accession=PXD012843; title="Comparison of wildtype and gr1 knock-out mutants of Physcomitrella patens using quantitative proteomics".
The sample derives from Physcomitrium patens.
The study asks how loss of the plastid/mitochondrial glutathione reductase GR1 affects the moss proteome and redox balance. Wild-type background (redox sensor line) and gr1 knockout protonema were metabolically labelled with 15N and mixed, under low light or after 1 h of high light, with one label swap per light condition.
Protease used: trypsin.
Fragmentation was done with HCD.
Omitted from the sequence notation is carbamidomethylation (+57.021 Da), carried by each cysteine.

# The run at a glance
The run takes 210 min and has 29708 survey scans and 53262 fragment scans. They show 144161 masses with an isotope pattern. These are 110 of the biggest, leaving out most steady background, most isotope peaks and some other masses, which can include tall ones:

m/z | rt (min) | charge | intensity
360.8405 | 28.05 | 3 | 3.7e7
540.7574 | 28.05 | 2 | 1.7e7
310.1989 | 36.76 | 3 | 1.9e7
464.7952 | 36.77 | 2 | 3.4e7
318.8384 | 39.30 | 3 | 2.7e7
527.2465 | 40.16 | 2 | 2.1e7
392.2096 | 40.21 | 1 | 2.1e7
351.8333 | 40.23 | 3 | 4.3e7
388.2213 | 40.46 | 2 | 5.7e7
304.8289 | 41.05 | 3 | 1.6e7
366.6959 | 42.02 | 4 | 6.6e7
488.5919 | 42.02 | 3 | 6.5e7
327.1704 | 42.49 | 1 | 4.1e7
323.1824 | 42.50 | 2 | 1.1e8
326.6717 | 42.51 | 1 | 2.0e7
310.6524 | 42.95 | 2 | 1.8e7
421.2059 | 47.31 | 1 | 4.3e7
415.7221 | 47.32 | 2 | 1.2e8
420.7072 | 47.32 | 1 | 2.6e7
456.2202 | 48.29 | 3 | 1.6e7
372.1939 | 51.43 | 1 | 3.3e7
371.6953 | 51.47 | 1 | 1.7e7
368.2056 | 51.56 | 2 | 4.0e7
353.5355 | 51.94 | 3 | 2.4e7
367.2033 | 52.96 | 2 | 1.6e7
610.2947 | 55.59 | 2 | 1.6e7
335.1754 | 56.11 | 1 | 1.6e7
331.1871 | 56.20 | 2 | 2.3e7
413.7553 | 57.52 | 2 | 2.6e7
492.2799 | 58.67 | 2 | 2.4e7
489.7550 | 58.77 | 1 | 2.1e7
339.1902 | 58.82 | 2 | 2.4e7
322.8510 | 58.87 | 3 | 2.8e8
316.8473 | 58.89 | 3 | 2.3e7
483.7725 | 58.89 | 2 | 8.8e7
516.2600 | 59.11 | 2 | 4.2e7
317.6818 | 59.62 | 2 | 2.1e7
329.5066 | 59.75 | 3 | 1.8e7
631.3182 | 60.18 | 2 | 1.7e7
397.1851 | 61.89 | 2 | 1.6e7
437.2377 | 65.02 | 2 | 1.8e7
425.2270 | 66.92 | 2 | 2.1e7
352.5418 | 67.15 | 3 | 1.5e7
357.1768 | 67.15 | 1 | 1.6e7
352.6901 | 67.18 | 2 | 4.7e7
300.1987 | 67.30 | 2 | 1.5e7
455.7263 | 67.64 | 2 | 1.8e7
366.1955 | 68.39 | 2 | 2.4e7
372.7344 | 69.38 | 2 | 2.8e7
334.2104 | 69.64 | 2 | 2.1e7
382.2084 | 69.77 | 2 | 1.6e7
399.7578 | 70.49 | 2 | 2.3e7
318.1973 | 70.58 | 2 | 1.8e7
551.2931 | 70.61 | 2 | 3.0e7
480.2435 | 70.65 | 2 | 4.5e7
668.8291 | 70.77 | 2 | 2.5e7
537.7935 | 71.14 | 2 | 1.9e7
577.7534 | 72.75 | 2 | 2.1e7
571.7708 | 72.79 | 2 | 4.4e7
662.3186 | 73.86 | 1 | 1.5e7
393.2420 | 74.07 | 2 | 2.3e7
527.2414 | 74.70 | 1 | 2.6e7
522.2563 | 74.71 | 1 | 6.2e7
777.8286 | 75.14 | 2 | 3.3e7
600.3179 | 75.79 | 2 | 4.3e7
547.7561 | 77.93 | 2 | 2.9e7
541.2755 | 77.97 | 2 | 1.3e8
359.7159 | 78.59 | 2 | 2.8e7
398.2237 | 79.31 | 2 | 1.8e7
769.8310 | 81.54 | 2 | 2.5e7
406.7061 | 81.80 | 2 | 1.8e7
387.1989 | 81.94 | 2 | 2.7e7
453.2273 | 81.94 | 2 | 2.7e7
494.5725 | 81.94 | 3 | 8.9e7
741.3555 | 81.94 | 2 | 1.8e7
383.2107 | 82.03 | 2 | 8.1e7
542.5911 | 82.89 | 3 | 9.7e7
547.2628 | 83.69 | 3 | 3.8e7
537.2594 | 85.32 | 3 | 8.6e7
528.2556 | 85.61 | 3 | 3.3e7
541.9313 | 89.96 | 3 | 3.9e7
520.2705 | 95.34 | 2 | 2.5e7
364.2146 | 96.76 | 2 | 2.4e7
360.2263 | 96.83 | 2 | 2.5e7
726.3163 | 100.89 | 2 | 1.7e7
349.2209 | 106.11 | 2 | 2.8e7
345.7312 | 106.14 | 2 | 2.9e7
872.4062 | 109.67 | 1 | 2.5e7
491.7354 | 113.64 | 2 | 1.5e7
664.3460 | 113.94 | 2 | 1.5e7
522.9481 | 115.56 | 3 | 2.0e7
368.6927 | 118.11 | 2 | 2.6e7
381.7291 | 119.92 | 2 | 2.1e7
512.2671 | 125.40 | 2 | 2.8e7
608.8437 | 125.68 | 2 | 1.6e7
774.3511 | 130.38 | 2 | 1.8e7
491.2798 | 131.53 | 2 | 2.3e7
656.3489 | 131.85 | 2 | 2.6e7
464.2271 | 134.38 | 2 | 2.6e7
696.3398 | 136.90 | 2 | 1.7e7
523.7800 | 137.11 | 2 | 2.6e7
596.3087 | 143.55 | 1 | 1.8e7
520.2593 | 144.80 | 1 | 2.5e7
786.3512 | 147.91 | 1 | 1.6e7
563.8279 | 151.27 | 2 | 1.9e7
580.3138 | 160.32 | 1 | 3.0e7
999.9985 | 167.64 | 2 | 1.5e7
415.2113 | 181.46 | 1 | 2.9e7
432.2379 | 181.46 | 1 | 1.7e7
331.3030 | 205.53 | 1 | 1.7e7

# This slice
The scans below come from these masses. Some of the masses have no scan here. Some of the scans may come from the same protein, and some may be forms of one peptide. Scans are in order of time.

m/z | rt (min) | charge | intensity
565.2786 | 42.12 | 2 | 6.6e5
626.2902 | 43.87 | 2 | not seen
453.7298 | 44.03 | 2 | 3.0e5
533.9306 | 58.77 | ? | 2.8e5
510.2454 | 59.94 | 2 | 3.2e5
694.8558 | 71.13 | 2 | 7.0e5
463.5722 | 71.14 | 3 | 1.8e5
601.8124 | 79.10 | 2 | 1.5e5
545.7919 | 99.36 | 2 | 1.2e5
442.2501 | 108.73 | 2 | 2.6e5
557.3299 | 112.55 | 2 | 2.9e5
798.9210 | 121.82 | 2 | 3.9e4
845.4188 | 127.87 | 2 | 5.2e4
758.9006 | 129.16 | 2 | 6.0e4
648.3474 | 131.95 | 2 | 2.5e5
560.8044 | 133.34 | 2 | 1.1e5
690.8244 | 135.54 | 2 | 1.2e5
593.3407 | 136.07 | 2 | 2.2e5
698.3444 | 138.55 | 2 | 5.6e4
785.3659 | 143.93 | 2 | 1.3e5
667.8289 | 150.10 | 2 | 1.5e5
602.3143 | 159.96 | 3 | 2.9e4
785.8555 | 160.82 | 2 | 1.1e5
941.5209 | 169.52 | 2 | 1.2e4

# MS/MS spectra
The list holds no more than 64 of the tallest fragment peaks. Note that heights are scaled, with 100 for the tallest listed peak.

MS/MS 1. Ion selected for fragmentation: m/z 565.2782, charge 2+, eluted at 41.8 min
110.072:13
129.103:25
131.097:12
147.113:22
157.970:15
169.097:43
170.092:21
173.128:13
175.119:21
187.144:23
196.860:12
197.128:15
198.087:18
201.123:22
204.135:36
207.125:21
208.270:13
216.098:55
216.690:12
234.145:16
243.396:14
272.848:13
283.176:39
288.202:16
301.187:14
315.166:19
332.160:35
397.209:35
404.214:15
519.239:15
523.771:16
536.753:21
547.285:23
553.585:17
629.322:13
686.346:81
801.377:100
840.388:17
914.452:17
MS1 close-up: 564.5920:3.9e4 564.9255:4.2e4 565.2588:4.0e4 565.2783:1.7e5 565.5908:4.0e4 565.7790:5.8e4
Assigned peaks:
147.113: y1+ +K
204.135: y2+ +G
404.214: y4+ +AE
629.322: y6+ +PQ
315.166: y6++
686.346: y7+ +G
801.377: y8+ +D
914.452: y9+ +L
216.098: b3+ +GGT
129.103: y1-H2O+
198.087: b3-H2O+
Peptide call: GGTLDGPQAEGK
Confidence in the match: 99%
From: Uncharacterized protein (LOC112278946, A9TVK0)

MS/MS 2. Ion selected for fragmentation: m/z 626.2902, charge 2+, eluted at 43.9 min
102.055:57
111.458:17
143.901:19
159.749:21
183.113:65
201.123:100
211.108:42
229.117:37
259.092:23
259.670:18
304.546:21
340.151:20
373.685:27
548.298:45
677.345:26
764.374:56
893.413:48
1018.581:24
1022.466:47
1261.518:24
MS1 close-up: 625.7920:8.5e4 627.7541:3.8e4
Assigned peaks:
548.298: y6+
677.345: y7+ +E
764.374: y8+ +S
893.413: y9+ +E
1022.466: y10+ +E
229.117: b2+ +EV
373.685: y8-H2O++
211.108: b2-H2O+
340.151: b3-H2O+
102.055: a1+
201.123: a2+
259.092: int(EE)
Peptide call: EVEESEGSGSLK isolated at M+1
Confidence in the match: 90%
From: Malic enzyme (LOC112288778, A9TV50)

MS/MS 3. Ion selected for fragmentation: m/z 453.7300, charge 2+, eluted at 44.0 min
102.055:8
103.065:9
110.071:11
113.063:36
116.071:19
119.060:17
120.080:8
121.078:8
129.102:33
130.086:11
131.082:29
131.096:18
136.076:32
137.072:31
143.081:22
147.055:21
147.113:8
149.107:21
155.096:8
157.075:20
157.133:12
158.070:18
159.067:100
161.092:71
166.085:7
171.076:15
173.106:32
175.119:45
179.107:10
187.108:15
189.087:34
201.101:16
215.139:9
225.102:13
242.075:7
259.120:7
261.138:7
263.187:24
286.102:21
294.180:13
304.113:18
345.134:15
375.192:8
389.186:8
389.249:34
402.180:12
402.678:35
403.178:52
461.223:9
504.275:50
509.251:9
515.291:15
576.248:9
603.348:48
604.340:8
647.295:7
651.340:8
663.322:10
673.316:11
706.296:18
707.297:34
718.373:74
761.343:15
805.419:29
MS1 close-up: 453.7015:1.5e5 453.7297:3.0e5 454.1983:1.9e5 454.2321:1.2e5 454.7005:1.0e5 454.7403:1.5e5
Assigned peaks:
175.119: y1+ +R
389.249: y3+ +TI
504.275: y4+ +D
603.348: y5+ +V
718.373: y6+ +D
805.419: y7+ +S
189.087: b2+ +TS
304.113: b3+ +D
403.178: b4+ +V
171.076: b2-H2O+
286.102: b3-H2O+
161.092: a2+
Peptide call: TSDVDTIR
Confidence in the match: 99%
From: Uncharacterized protein (LOC112278946, A9TVK0)

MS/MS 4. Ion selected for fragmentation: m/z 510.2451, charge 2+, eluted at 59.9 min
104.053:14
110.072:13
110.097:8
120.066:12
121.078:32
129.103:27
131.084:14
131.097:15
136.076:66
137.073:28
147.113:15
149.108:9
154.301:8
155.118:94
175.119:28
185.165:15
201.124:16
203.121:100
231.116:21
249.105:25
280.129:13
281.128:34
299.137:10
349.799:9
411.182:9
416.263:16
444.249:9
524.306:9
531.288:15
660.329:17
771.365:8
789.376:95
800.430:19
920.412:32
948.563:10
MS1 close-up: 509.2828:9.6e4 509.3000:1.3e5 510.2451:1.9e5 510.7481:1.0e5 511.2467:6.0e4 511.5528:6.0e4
Assigned peaks:
175.119: y1+ +R
416.263: y3+ +LQ
531.288: y4+ +D
660.329: y5+ +E
789.376: y6+ +E
920.412: y7+ +M
231.116: b2+ +VM
771.365: y6-H2O+
203.121: a2+
104.053: M immonium
Peptide call: VMEEDLQR
Confidence in the match: 99%
From: T-complex protein 1 subunit eta (LOC112286941, A9RUB6)

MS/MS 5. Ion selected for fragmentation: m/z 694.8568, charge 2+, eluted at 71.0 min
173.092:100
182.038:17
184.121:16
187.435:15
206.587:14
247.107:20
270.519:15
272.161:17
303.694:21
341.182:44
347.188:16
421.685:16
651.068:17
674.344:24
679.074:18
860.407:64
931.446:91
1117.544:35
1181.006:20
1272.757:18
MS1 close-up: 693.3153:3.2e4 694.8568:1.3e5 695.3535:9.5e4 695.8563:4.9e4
Assigned peaks:
347.188: y3+ +AEK
674.344: y7+
860.407: y9+ +GE
931.446: y10+ +A
1117.544: y12+ +SV
173.092: b2+ +TA
272.161: b3+ +V
341.182: b4-H2O+
Peptide call: TAVSVAGEAAGQAEK
Confidence in the match: 90%
From: Rhodanese domain-containing protein (LOC112279044, A0A2K1L285)

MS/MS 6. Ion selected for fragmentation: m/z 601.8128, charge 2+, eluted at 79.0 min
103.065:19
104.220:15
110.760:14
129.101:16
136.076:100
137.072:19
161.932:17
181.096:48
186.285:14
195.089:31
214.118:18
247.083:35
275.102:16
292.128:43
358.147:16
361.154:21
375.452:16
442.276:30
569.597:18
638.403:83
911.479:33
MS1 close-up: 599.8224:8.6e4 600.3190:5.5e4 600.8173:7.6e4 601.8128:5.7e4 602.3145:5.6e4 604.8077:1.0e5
Assigned peaks:
442.276: y4+
638.403: y6+ +PV
911.479: y9+ +TGD
292.128: b2+ +YQ
275.102: b2-NH3+
136.076: Y immonium
Peptide call: YQTGDPVPVAR
Confidence in the match: 75%
Alternatives: something else, 25%
From: Predicted protein (LOC112293849, A9U1W1), if the peptide is right

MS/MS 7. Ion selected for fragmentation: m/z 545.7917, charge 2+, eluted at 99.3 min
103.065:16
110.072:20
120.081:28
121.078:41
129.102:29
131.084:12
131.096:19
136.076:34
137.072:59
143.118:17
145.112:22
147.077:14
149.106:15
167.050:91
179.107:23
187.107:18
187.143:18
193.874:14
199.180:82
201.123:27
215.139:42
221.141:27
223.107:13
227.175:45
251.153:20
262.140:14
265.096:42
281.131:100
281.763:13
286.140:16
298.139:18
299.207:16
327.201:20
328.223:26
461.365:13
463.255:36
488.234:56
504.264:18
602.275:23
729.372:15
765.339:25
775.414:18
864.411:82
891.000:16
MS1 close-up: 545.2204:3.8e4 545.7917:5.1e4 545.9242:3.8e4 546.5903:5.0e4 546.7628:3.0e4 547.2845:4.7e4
Assigned peaks:
262.140: y2+ +DK
488.234: y4+ +PE
602.275: y5+ +N
765.339: y6+ +Y
864.411: y7+ +V
227.175: b2+ +LL
129.102: y1-H2O+
199.180: a2+
136.076: Y immonium
Peptide call: LLVYNPEDK
Confidence in the match: 99%
From: Strictosidine synthase conserved region domain-containing protein (LOC112289917, A0A2K1L808)

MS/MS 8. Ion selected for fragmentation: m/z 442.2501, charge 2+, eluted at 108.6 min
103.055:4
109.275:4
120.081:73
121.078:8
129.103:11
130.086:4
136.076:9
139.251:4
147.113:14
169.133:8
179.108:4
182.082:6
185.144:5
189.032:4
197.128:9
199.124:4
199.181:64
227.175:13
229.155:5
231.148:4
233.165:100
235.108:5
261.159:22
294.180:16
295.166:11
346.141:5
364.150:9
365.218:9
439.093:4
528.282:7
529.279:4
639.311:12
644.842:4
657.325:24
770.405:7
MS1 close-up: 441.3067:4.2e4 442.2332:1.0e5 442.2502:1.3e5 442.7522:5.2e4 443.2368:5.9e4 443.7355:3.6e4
Assigned peaks:
147.113: y1+ +K
294.180: y2+ +F
365.218: y3+ +A
528.282: y4+ +Y
657.325: y5+ +E
770.405: y6+ +I
227.175: b2+ +LI
129.103: y1-H2O+
130.086: y1-NH3+
639.311: y5-H2O+
199.181: a2+
235.108: int(YA)
346.141: int(EYA-H2O)
364.150: int(EYA)
120.081: F immonium
136.076: Y immonium
Peptide call: LIEYAFK
Confidence in the match: 99%
From: Acetyl-coenzyme A carboxylase carboxyl transferase subunit beta, chloroplastic (accD, Q00761)

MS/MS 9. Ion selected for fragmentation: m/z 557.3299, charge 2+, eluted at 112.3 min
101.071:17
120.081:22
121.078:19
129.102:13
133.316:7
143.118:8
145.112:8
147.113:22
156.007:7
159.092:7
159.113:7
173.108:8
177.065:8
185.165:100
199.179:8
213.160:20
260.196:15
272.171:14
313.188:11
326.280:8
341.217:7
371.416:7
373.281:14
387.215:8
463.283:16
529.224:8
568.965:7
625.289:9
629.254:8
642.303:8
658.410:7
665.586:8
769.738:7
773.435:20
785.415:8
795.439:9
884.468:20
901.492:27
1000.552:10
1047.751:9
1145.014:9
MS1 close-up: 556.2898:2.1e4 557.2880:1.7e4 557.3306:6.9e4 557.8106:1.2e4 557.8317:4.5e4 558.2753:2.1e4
Assigned peaks:
147.113: y1+ +K
260.196: y2+ +L
373.281: y3+ +L
658.410: y6+ +DAV
773.435: y7+ +D
901.492: y8+ +Q
1000.552: y9+ +V
213.160: b2+ +LV
341.217: b3+ +Q
642.303: b6+ +DDA
129.102: y1-H2O+
884.468: y8-NH3+
625.289: b6-NH3+
185.165: a2+
101.071: Q immonium
Peptide call: LVQDDAVLLK
Confidence in the match: 99%
From: Malic enzyme (LOC112288778, A9TV50)

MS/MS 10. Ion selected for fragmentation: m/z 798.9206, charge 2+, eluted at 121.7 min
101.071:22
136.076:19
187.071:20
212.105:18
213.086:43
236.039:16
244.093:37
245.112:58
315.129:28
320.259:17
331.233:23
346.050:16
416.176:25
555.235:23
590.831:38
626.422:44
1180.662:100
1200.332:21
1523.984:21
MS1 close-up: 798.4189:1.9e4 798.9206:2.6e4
Assigned peaks:
331.233: y3+ +LAK
626.422: y6+ +PVV
1180.662: y11+
590.831: y11++
187.071: b2+ +AD
315.129: b3+ +Q
416.176: b4+ +T
213.086: int(PD)
244.093: int(DQ)
101.071: Q immonium
Peptide call: ADQTPDVQDPVVLAK isolated at M+1
Confidence in the match: 90%
From: PCI domain-containing protein (LOC112288881, A9RVN7)

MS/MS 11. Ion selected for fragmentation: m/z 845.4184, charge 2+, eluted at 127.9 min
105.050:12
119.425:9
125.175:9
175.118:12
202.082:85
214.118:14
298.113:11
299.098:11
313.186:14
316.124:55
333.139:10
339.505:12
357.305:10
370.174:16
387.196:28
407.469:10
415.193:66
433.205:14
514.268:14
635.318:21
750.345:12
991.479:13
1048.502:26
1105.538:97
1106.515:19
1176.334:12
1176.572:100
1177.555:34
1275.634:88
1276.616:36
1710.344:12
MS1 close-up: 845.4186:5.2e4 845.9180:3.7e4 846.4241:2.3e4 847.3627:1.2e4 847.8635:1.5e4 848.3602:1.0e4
Assigned peaks:
175.118: y1+ +R
635.318: y5+
750.345: y6+ +D
991.479: y9+ +GAI
1048.502: y10+ +G
1105.538: y11+ +G
1176.572: y12+ +A
1275.634: y13+ +V
202.082: b2+ +NS
316.124: b3+ +N
415.193: b4+ +V
514.268: b5+ +V
298.113: b3-H2O+
299.098: b3-NH3+
387.196: a4+
214.118: int(NV)
313.186: int(NVV)
Peptide call: NSNVVAGGGAIDMELSR
Confidence in the match: 99%
From: T-complex protein 1 subunit eta (LOC112286941, A9RUB6)

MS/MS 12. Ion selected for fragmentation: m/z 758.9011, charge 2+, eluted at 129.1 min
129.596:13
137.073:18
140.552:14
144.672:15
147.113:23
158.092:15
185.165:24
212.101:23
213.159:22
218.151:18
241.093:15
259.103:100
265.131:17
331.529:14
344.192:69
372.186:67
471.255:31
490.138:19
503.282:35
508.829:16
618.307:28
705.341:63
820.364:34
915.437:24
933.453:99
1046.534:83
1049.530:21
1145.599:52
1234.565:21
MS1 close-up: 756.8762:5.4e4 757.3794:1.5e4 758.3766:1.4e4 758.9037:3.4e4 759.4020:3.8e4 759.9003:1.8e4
Assigned peaks:
147.113: y1+ +K
218.151: y2+ +A
503.282: y5+ +GDI
618.307: y6+ +N(+0.98)
705.341: y7+ +S
820.364: y8+ +D
933.453: y9+ +I
1046.534: y10+ +I
1145.599: y11+ +V
259.103: b3+ +GSN
372.186: b4+ +I
471.255: b5+ +V
915.437: y9-H2O+
241.093: b3-H2O+
344.192: a4+
185.165: int(IV-CO)
213.159: int(IV)
Peptide call: GSNIVIIDSN(+0.98)GDIAK
Confidence in the match: 99%
From: Rhodanese domain-containing protein (LOC112279044, A0A2K1L285)

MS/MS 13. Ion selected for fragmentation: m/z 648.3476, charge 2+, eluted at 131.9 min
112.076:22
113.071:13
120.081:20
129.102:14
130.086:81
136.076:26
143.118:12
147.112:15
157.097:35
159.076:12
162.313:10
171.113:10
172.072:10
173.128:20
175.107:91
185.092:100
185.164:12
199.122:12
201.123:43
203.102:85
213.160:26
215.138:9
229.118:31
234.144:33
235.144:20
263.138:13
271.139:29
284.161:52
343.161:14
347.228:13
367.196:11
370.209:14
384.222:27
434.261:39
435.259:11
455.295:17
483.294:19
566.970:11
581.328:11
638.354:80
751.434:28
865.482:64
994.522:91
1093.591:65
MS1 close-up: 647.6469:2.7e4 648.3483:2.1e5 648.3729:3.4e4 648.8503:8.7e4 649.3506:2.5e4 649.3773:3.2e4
Assigned peaks:
147.112: y1+ +K
234.144: y2+ +S
347.228: y3+ +L
434.261: y4+ +S
581.328: y5+ +F
638.354: y6+ +G
751.434: y7+ +L
865.482: y8+ +N
994.522: y9+ +E
1093.591: y10+ +V
203.102: b2+ +TT
129.102: y1-H2O+
130.086: y1-NH3+
185.092: b2-H2O+
284.161: b3-H2O+
175.107: a2+
143.118: int(LG-CO)
171.113: int(LG)
173.128: int(TV-CO)
201.123: int(TV)
229.118: int(VE)
343.161: int(VEN)
120.081: F immonium
Peptide call: TTVENLGFSLSK
Confidence in the match: 99%
From: Uncharacterized protein (LOC112290072, A0A2K1L8U0)

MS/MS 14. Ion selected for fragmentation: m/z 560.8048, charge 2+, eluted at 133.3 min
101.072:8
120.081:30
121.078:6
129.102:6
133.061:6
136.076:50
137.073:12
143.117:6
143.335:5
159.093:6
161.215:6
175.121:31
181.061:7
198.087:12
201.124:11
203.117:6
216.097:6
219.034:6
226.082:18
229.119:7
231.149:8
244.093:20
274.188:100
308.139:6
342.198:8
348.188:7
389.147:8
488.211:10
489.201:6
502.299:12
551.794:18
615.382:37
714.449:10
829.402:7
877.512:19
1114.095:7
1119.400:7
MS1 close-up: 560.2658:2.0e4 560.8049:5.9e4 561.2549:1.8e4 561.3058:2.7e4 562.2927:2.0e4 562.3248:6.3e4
Assigned peaks:
175.121: y1+ +R
274.188: y2+ +V
502.299: y4+ +ID
615.382: y5+ +L
714.449: y6+ +V
877.512: y7+ +Y
244.093: b2+ +QD
226.082: b2-H2O+
389.147: b3-H2O+
488.211: b4-H2O+
489.201: b4-NH3+
829.402: b7-H2O+
101.072: a1+
216.097: a2+
551.794: prec-H2O++
201.124: int(ID-CO)
229.119: int(ID)
136.076: Y immonium
Peptide call: QDYVLIDVR
Confidence in the match: 99%
From: Rhodanese domain-containing protein (LOC112279044, A0A2K1L285)

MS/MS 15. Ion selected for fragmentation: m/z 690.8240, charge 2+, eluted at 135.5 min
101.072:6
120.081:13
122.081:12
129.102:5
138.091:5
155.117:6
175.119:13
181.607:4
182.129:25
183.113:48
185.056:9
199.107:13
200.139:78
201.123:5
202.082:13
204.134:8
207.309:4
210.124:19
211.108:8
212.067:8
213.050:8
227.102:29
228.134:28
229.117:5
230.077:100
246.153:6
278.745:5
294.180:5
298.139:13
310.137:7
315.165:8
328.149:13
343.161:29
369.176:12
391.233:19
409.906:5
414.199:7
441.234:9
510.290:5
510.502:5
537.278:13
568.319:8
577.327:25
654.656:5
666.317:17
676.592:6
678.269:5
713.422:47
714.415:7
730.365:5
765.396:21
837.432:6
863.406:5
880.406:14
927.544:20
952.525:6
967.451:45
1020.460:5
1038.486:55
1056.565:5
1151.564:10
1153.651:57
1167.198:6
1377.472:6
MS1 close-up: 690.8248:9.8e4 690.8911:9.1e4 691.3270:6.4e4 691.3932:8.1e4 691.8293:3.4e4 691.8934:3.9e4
Assigned peaks:
175.119: y1+ +R
246.153: y2+ +A
537.278: y4+ +QY
666.317: y5+ +E
765.396: y6+ +V
880.406: y7+ +D
967.451: y8+ +S
1038.486: y9+ +A
1151.564: y10+ +L
230.077: b2+ +DN
343.161: b3+ +L
414.199: b4+ +A
863.406: y7-NH3+
1020.460: y9-H2O+
212.067: b2-H2O+
213.050: b2-NH3+
202.082: a2+
315.165: a3+
101.072: Q immonium
Peptide call: DNLASDVEQYAR
Confidence in the match: 99%
From: Malic enzyme (LOC112288778, A9TV50)

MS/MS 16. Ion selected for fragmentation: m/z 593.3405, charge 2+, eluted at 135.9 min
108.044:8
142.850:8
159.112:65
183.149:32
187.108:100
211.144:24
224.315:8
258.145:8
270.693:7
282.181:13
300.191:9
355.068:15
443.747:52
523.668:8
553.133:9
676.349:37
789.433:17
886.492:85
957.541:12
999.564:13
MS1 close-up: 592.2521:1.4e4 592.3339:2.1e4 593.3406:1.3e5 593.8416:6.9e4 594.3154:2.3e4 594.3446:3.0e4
Assigned peaks:
676.349: y6+
789.433: y7+ +I
886.492: y8+ +P
443.747: y8++
999.564: y9+ +L
187.108: b2+ +SV
300.191: b3+ +L
258.145: y2-H2O+
282.181: b3-H2O+
159.112: a2+
183.149: int(LP-CO)
211.144: int(LP)
Peptide call: SVLPIATDLEK
Confidence in the match: 90%
From: Rhodanese domain-containing protein (LOC112279044, A0A2K1L285)

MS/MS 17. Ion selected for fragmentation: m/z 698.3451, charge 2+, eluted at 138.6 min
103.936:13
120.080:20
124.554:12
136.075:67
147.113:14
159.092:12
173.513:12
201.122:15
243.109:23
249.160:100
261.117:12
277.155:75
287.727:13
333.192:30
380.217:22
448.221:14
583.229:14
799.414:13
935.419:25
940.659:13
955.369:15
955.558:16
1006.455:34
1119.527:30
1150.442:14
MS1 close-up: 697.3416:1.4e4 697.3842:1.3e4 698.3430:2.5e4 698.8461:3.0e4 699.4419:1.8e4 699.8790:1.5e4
Assigned peaks:
147.113: y1+ +K
333.192: y2+ +W
448.221: y3+ +D
935.419: y8+
1006.455: y9+ +A
1119.527: y10+ +L
277.155: b2+ +LY
249.160: a2+
136.075: Y immonium
159.092: W immonium
Peptide call: LYLADGSVEDWK
Confidence in the match: 99%
From: Strictosidine synthase conserved region domain-containing protein (LOC112289917, A0A2K1L808)

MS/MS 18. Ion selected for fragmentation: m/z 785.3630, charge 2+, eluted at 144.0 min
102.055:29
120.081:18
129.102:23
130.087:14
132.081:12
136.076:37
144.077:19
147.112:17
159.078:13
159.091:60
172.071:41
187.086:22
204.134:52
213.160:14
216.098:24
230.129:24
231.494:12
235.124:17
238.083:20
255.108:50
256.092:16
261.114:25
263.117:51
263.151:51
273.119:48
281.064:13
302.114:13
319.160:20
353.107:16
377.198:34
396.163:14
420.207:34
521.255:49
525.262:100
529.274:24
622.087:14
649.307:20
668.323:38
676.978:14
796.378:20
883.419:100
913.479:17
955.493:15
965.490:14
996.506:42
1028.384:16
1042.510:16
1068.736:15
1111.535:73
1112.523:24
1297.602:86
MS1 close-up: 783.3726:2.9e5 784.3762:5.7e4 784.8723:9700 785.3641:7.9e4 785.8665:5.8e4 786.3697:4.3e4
Assigned peaks:
147.112: y1+ +K
204.134: y2+ +G
319.160: y3+ +D
420.207: y4+ +T
521.255: y5+ +T
668.323: y6+ +F
796.378: y7+ +Q
883.419: y8+ +S
996.506: y9+ +L
1297.602: y11+ +WD
649.307: y11++
172.071: b2+ +NG
273.119: b3+ +T
129.102: y1-H2O+
130.087: y1-NH3+
255.108: b3-H2O+
256.092: b3-NH3+
144.077: a2+
159.078: int(GT)
216.098: int(SQ)
302.114: int(WD)
120.081: F immonium
159.091: W immonium
Peptide call: NGTWDLSQFTTDGK
Confidence in the match: 99%
From: Uncharacterized protein (LOC112278946, A9TVK0)

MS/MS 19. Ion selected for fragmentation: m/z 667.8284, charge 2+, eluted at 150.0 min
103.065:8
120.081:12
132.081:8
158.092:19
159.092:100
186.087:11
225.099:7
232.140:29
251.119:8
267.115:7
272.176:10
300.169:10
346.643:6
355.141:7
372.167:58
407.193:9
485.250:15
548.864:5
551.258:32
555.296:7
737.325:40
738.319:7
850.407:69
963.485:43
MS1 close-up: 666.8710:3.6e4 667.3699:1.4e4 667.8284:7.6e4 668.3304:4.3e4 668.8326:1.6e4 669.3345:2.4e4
Assigned peaks:
232.140: y2+ +GR
551.258: y5+ +GFD
737.325: y7+ +AD
850.407: y8+ +I
963.485: y9+ +I
186.087: b2+ +NA
372.167: b3+ +W
485.250: b4+ +I
355.141: b3-NH3+
158.092: a2+
272.176: int(WI-CO)
300.169: int(WI)
120.081: F immonium
159.092: W immonium
Peptide call: NAWIIADGFDGR
Confidence in the match: 99%
From: Rhodanese domain-containing protein (LOC112279044, A0A2K1L285)

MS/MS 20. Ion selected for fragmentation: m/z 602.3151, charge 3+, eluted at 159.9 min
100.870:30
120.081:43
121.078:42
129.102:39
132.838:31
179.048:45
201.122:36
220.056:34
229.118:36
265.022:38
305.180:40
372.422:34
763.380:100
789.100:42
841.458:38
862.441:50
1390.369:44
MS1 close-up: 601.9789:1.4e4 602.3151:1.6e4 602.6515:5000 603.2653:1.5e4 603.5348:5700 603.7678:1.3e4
Assigned peaks:
305.180: y3+ +GTK
763.380: y7+
862.441: y8+ +V
201.122: b2+ +VT
129.102: y1-H2O+
Peptide call: VTDEGVEVLVTEVEGTK isolated at M+1
Confidence in the match: 90%
From: Strictosidine synthase conserved region domain-containing protein (LOC112289917, A0A2K1L808)

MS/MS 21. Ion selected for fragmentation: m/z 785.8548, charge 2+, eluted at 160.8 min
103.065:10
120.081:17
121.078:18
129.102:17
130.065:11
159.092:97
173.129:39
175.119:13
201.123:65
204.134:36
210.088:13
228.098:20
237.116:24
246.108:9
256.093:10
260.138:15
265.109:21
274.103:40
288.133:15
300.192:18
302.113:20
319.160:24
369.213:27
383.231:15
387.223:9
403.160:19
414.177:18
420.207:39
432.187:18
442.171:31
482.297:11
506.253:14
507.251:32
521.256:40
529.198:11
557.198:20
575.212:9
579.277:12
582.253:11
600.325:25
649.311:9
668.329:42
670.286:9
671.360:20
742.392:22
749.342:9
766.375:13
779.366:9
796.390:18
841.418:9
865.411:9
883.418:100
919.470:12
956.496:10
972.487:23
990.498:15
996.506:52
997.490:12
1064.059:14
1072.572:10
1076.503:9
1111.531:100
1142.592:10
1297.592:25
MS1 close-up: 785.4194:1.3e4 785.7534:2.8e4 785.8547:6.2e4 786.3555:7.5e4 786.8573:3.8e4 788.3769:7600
Compared with scan 18, this peptide measures about 0.98 Da heavier. The peaks in common include scan 18's y4+, y5+, y6+, y7+, y8+, y9+, y11+ and y11++. Shifted by that mass: that scan's b3+ to 274.103.
Assigned peaks:
204.134: y2+ +GK
319.160: y3+ +D
420.207: y4+ +T
521.256: y5+ +T
668.329: y6+ +F
796.390: y7+ +Q
883.418: y8+ +S
996.506: y9+ +L
1111.531: y10+ +D
1297.592: y11+ +W
649.311: y11++
274.103: b3+ +N(+0.98)GT
575.212: b5+ +WD
129.102: y1-H2O+
779.366: y7-NH3+
865.411: y8-H2O+
256.093: b3-H2O+
442.171: b4-H2O+
557.198: b5-H2O+
670.286: b6-H2O+
246.108: a3+
173.129: int(LS-CO)
201.123: int(LS)
260.138: int(TW-CO)
288.133: int(TW)
302.113: int(WD)
403.160: int(TWD)
120.081: F immonium
159.092: W immonium
Peptide call: N(+0.98)GTWDLSQFTTDGK
Confidence in the match: 99%
From: Uncharacterized protein (LOC112278946, A9TVK0)

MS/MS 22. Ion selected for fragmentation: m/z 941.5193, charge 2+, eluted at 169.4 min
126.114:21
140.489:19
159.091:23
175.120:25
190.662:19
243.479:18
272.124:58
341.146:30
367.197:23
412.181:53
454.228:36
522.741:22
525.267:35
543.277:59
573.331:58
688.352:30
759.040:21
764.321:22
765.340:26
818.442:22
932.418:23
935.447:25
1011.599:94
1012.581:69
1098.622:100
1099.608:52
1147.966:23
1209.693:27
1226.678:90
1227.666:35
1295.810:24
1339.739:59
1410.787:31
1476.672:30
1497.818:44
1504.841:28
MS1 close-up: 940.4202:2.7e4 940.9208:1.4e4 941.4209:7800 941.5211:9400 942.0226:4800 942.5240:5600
Assigned peaks:
175.120: y1+ +R
573.331: y5+
688.352: y6+ +D
1011.599: y9+ +PLL
1098.622: y10+ +S
1226.678: y11+ +Q
1339.739: y12+ +I
1410.787: y13+ +A
1497.818: y14+ +S
272.124: b3+ +EAA
543.277: b6+ +LSA
367.197: b4-H2O+
454.228: b5-H2O+
525.267: b6-H2O+
Peptide call: EAALSAIQSPLLDVGIER
Confidence in the match: 99%
From: Uncharacterized protein (LOC112285159, A0A2K1KBD9)

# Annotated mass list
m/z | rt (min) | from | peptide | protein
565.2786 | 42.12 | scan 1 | GGTLDGPQAEGK | Uncharacterized protein (A9TVK0)
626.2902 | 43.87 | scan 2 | EVEESEGSGSLK isolated at M+1 | Malic enzyme (A9TV50)
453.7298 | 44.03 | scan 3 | TSDVDTIR | Uncharacterized protein (A9TVK0)
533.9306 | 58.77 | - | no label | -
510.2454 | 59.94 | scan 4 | VMEEDLQR | T-complex protein 1 subunit eta (A9RUB6)
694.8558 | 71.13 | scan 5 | TAVSVAGEAAGQAEK | Rhodanese domain-containing protein (A0A2K1L285)
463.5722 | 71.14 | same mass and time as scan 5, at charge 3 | TAVSVAGEAAGQAEK | Rhodanese domain-containing protein (A0A2K1L285)
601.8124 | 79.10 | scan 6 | YQTGDPVPVAR (uncertain) | Predicted protein (A9U1W1), if the peptide is right
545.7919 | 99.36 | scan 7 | LLVYNPEDK | Strictosidine synthase conserved region domain-containing protein (A0A2K1L808)
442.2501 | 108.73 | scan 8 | LIEYAFK | accD
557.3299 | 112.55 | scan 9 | LVQDDAVLLK | Malic enzyme (A9TV50)
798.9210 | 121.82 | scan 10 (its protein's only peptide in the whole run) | ADQTPDVQDPVVLAK isolated at M+1 | PCI domain-containing protein (A9RVN7) (rests on one peptide)
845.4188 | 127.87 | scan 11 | NSNVVAGGGAIDMELSR | T-complex protein 1 subunit eta (A9RUB6)
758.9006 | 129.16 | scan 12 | GSNIVIIDSN(+0.98)GDIAK | Rhodanese domain-containing protein (A0A2K1L285)
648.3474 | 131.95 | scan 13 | TTVENLGFSLSK | Uncharacterized protein (A0A2K1L8U0)
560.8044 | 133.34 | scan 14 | QDYVLIDVR | Rhodanese domain-containing protein (A0A2K1L285)
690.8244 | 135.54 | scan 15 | DNLASDVEQYAR | Malic enzyme (A9TV50)
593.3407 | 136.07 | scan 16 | SVLPIATDLEK | Rhodanese domain-containing protein (A0A2K1L285)
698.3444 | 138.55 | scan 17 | LYLADGSVEDWK | Strictosidine synthase conserved region domain-containing protein (A0A2K1L808)
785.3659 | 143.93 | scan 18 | NGTWDLSQFTTDGK | Uncharacterized protein (A9TVK0)
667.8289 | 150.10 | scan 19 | NAWIIADGFDGR | Rhodanese domain-containing protein (A0A2K1L285)
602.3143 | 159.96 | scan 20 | VTDEGVEVLVTEVEGTK isolated at M+1 | Strictosidine synthase conserved region domain-containing protein (A0A2K1L808)
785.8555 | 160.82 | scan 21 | N(+0.98)GTWDLSQFTTDGK | Uncharacterized protein (A9TVK0)
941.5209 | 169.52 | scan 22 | EAALSAIQSPLLDVGIER | Uncharacterized protein (A0A2K1KBD9)

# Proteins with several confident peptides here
- Scans 1, 3, 18 and 21: 3 peptides of Uncharacterized protein (LOC112278946, A9TVK0). These scans cover residues 115-126, 152-165 and 268-275 of its 304 residues.
- Scans 2, 9 and 15: 3 peptides of Malic enzyme (LOC112288778, A9TV50). These scans cover residues 395-418 and 601-610 of its 629 residues.
- Scans 4 and 11: 2 peptides of T-complex protein 1 subunit eta (LOC112286941, A9RUB6). These scans cover residues 312-319 and 400-416 of its 558 residues.
- Scans 5, 12, 14, 16 and 19: 5 peptides of Rhodanese domain-containing protein (LOC112279044, A0A2K1L285). These scans cover residues 142-152, 174-188, 256-264, 325-339 and 352-363 of its 419 residues.
- Scans 7, 17 and 20: 3 peptides of Strictosidine synthase conserved region domain-containing protein (LOC112289917, A0A2K1L808). These scans cover residues 146-157, 186-202 and 244-252 of its 415 residues.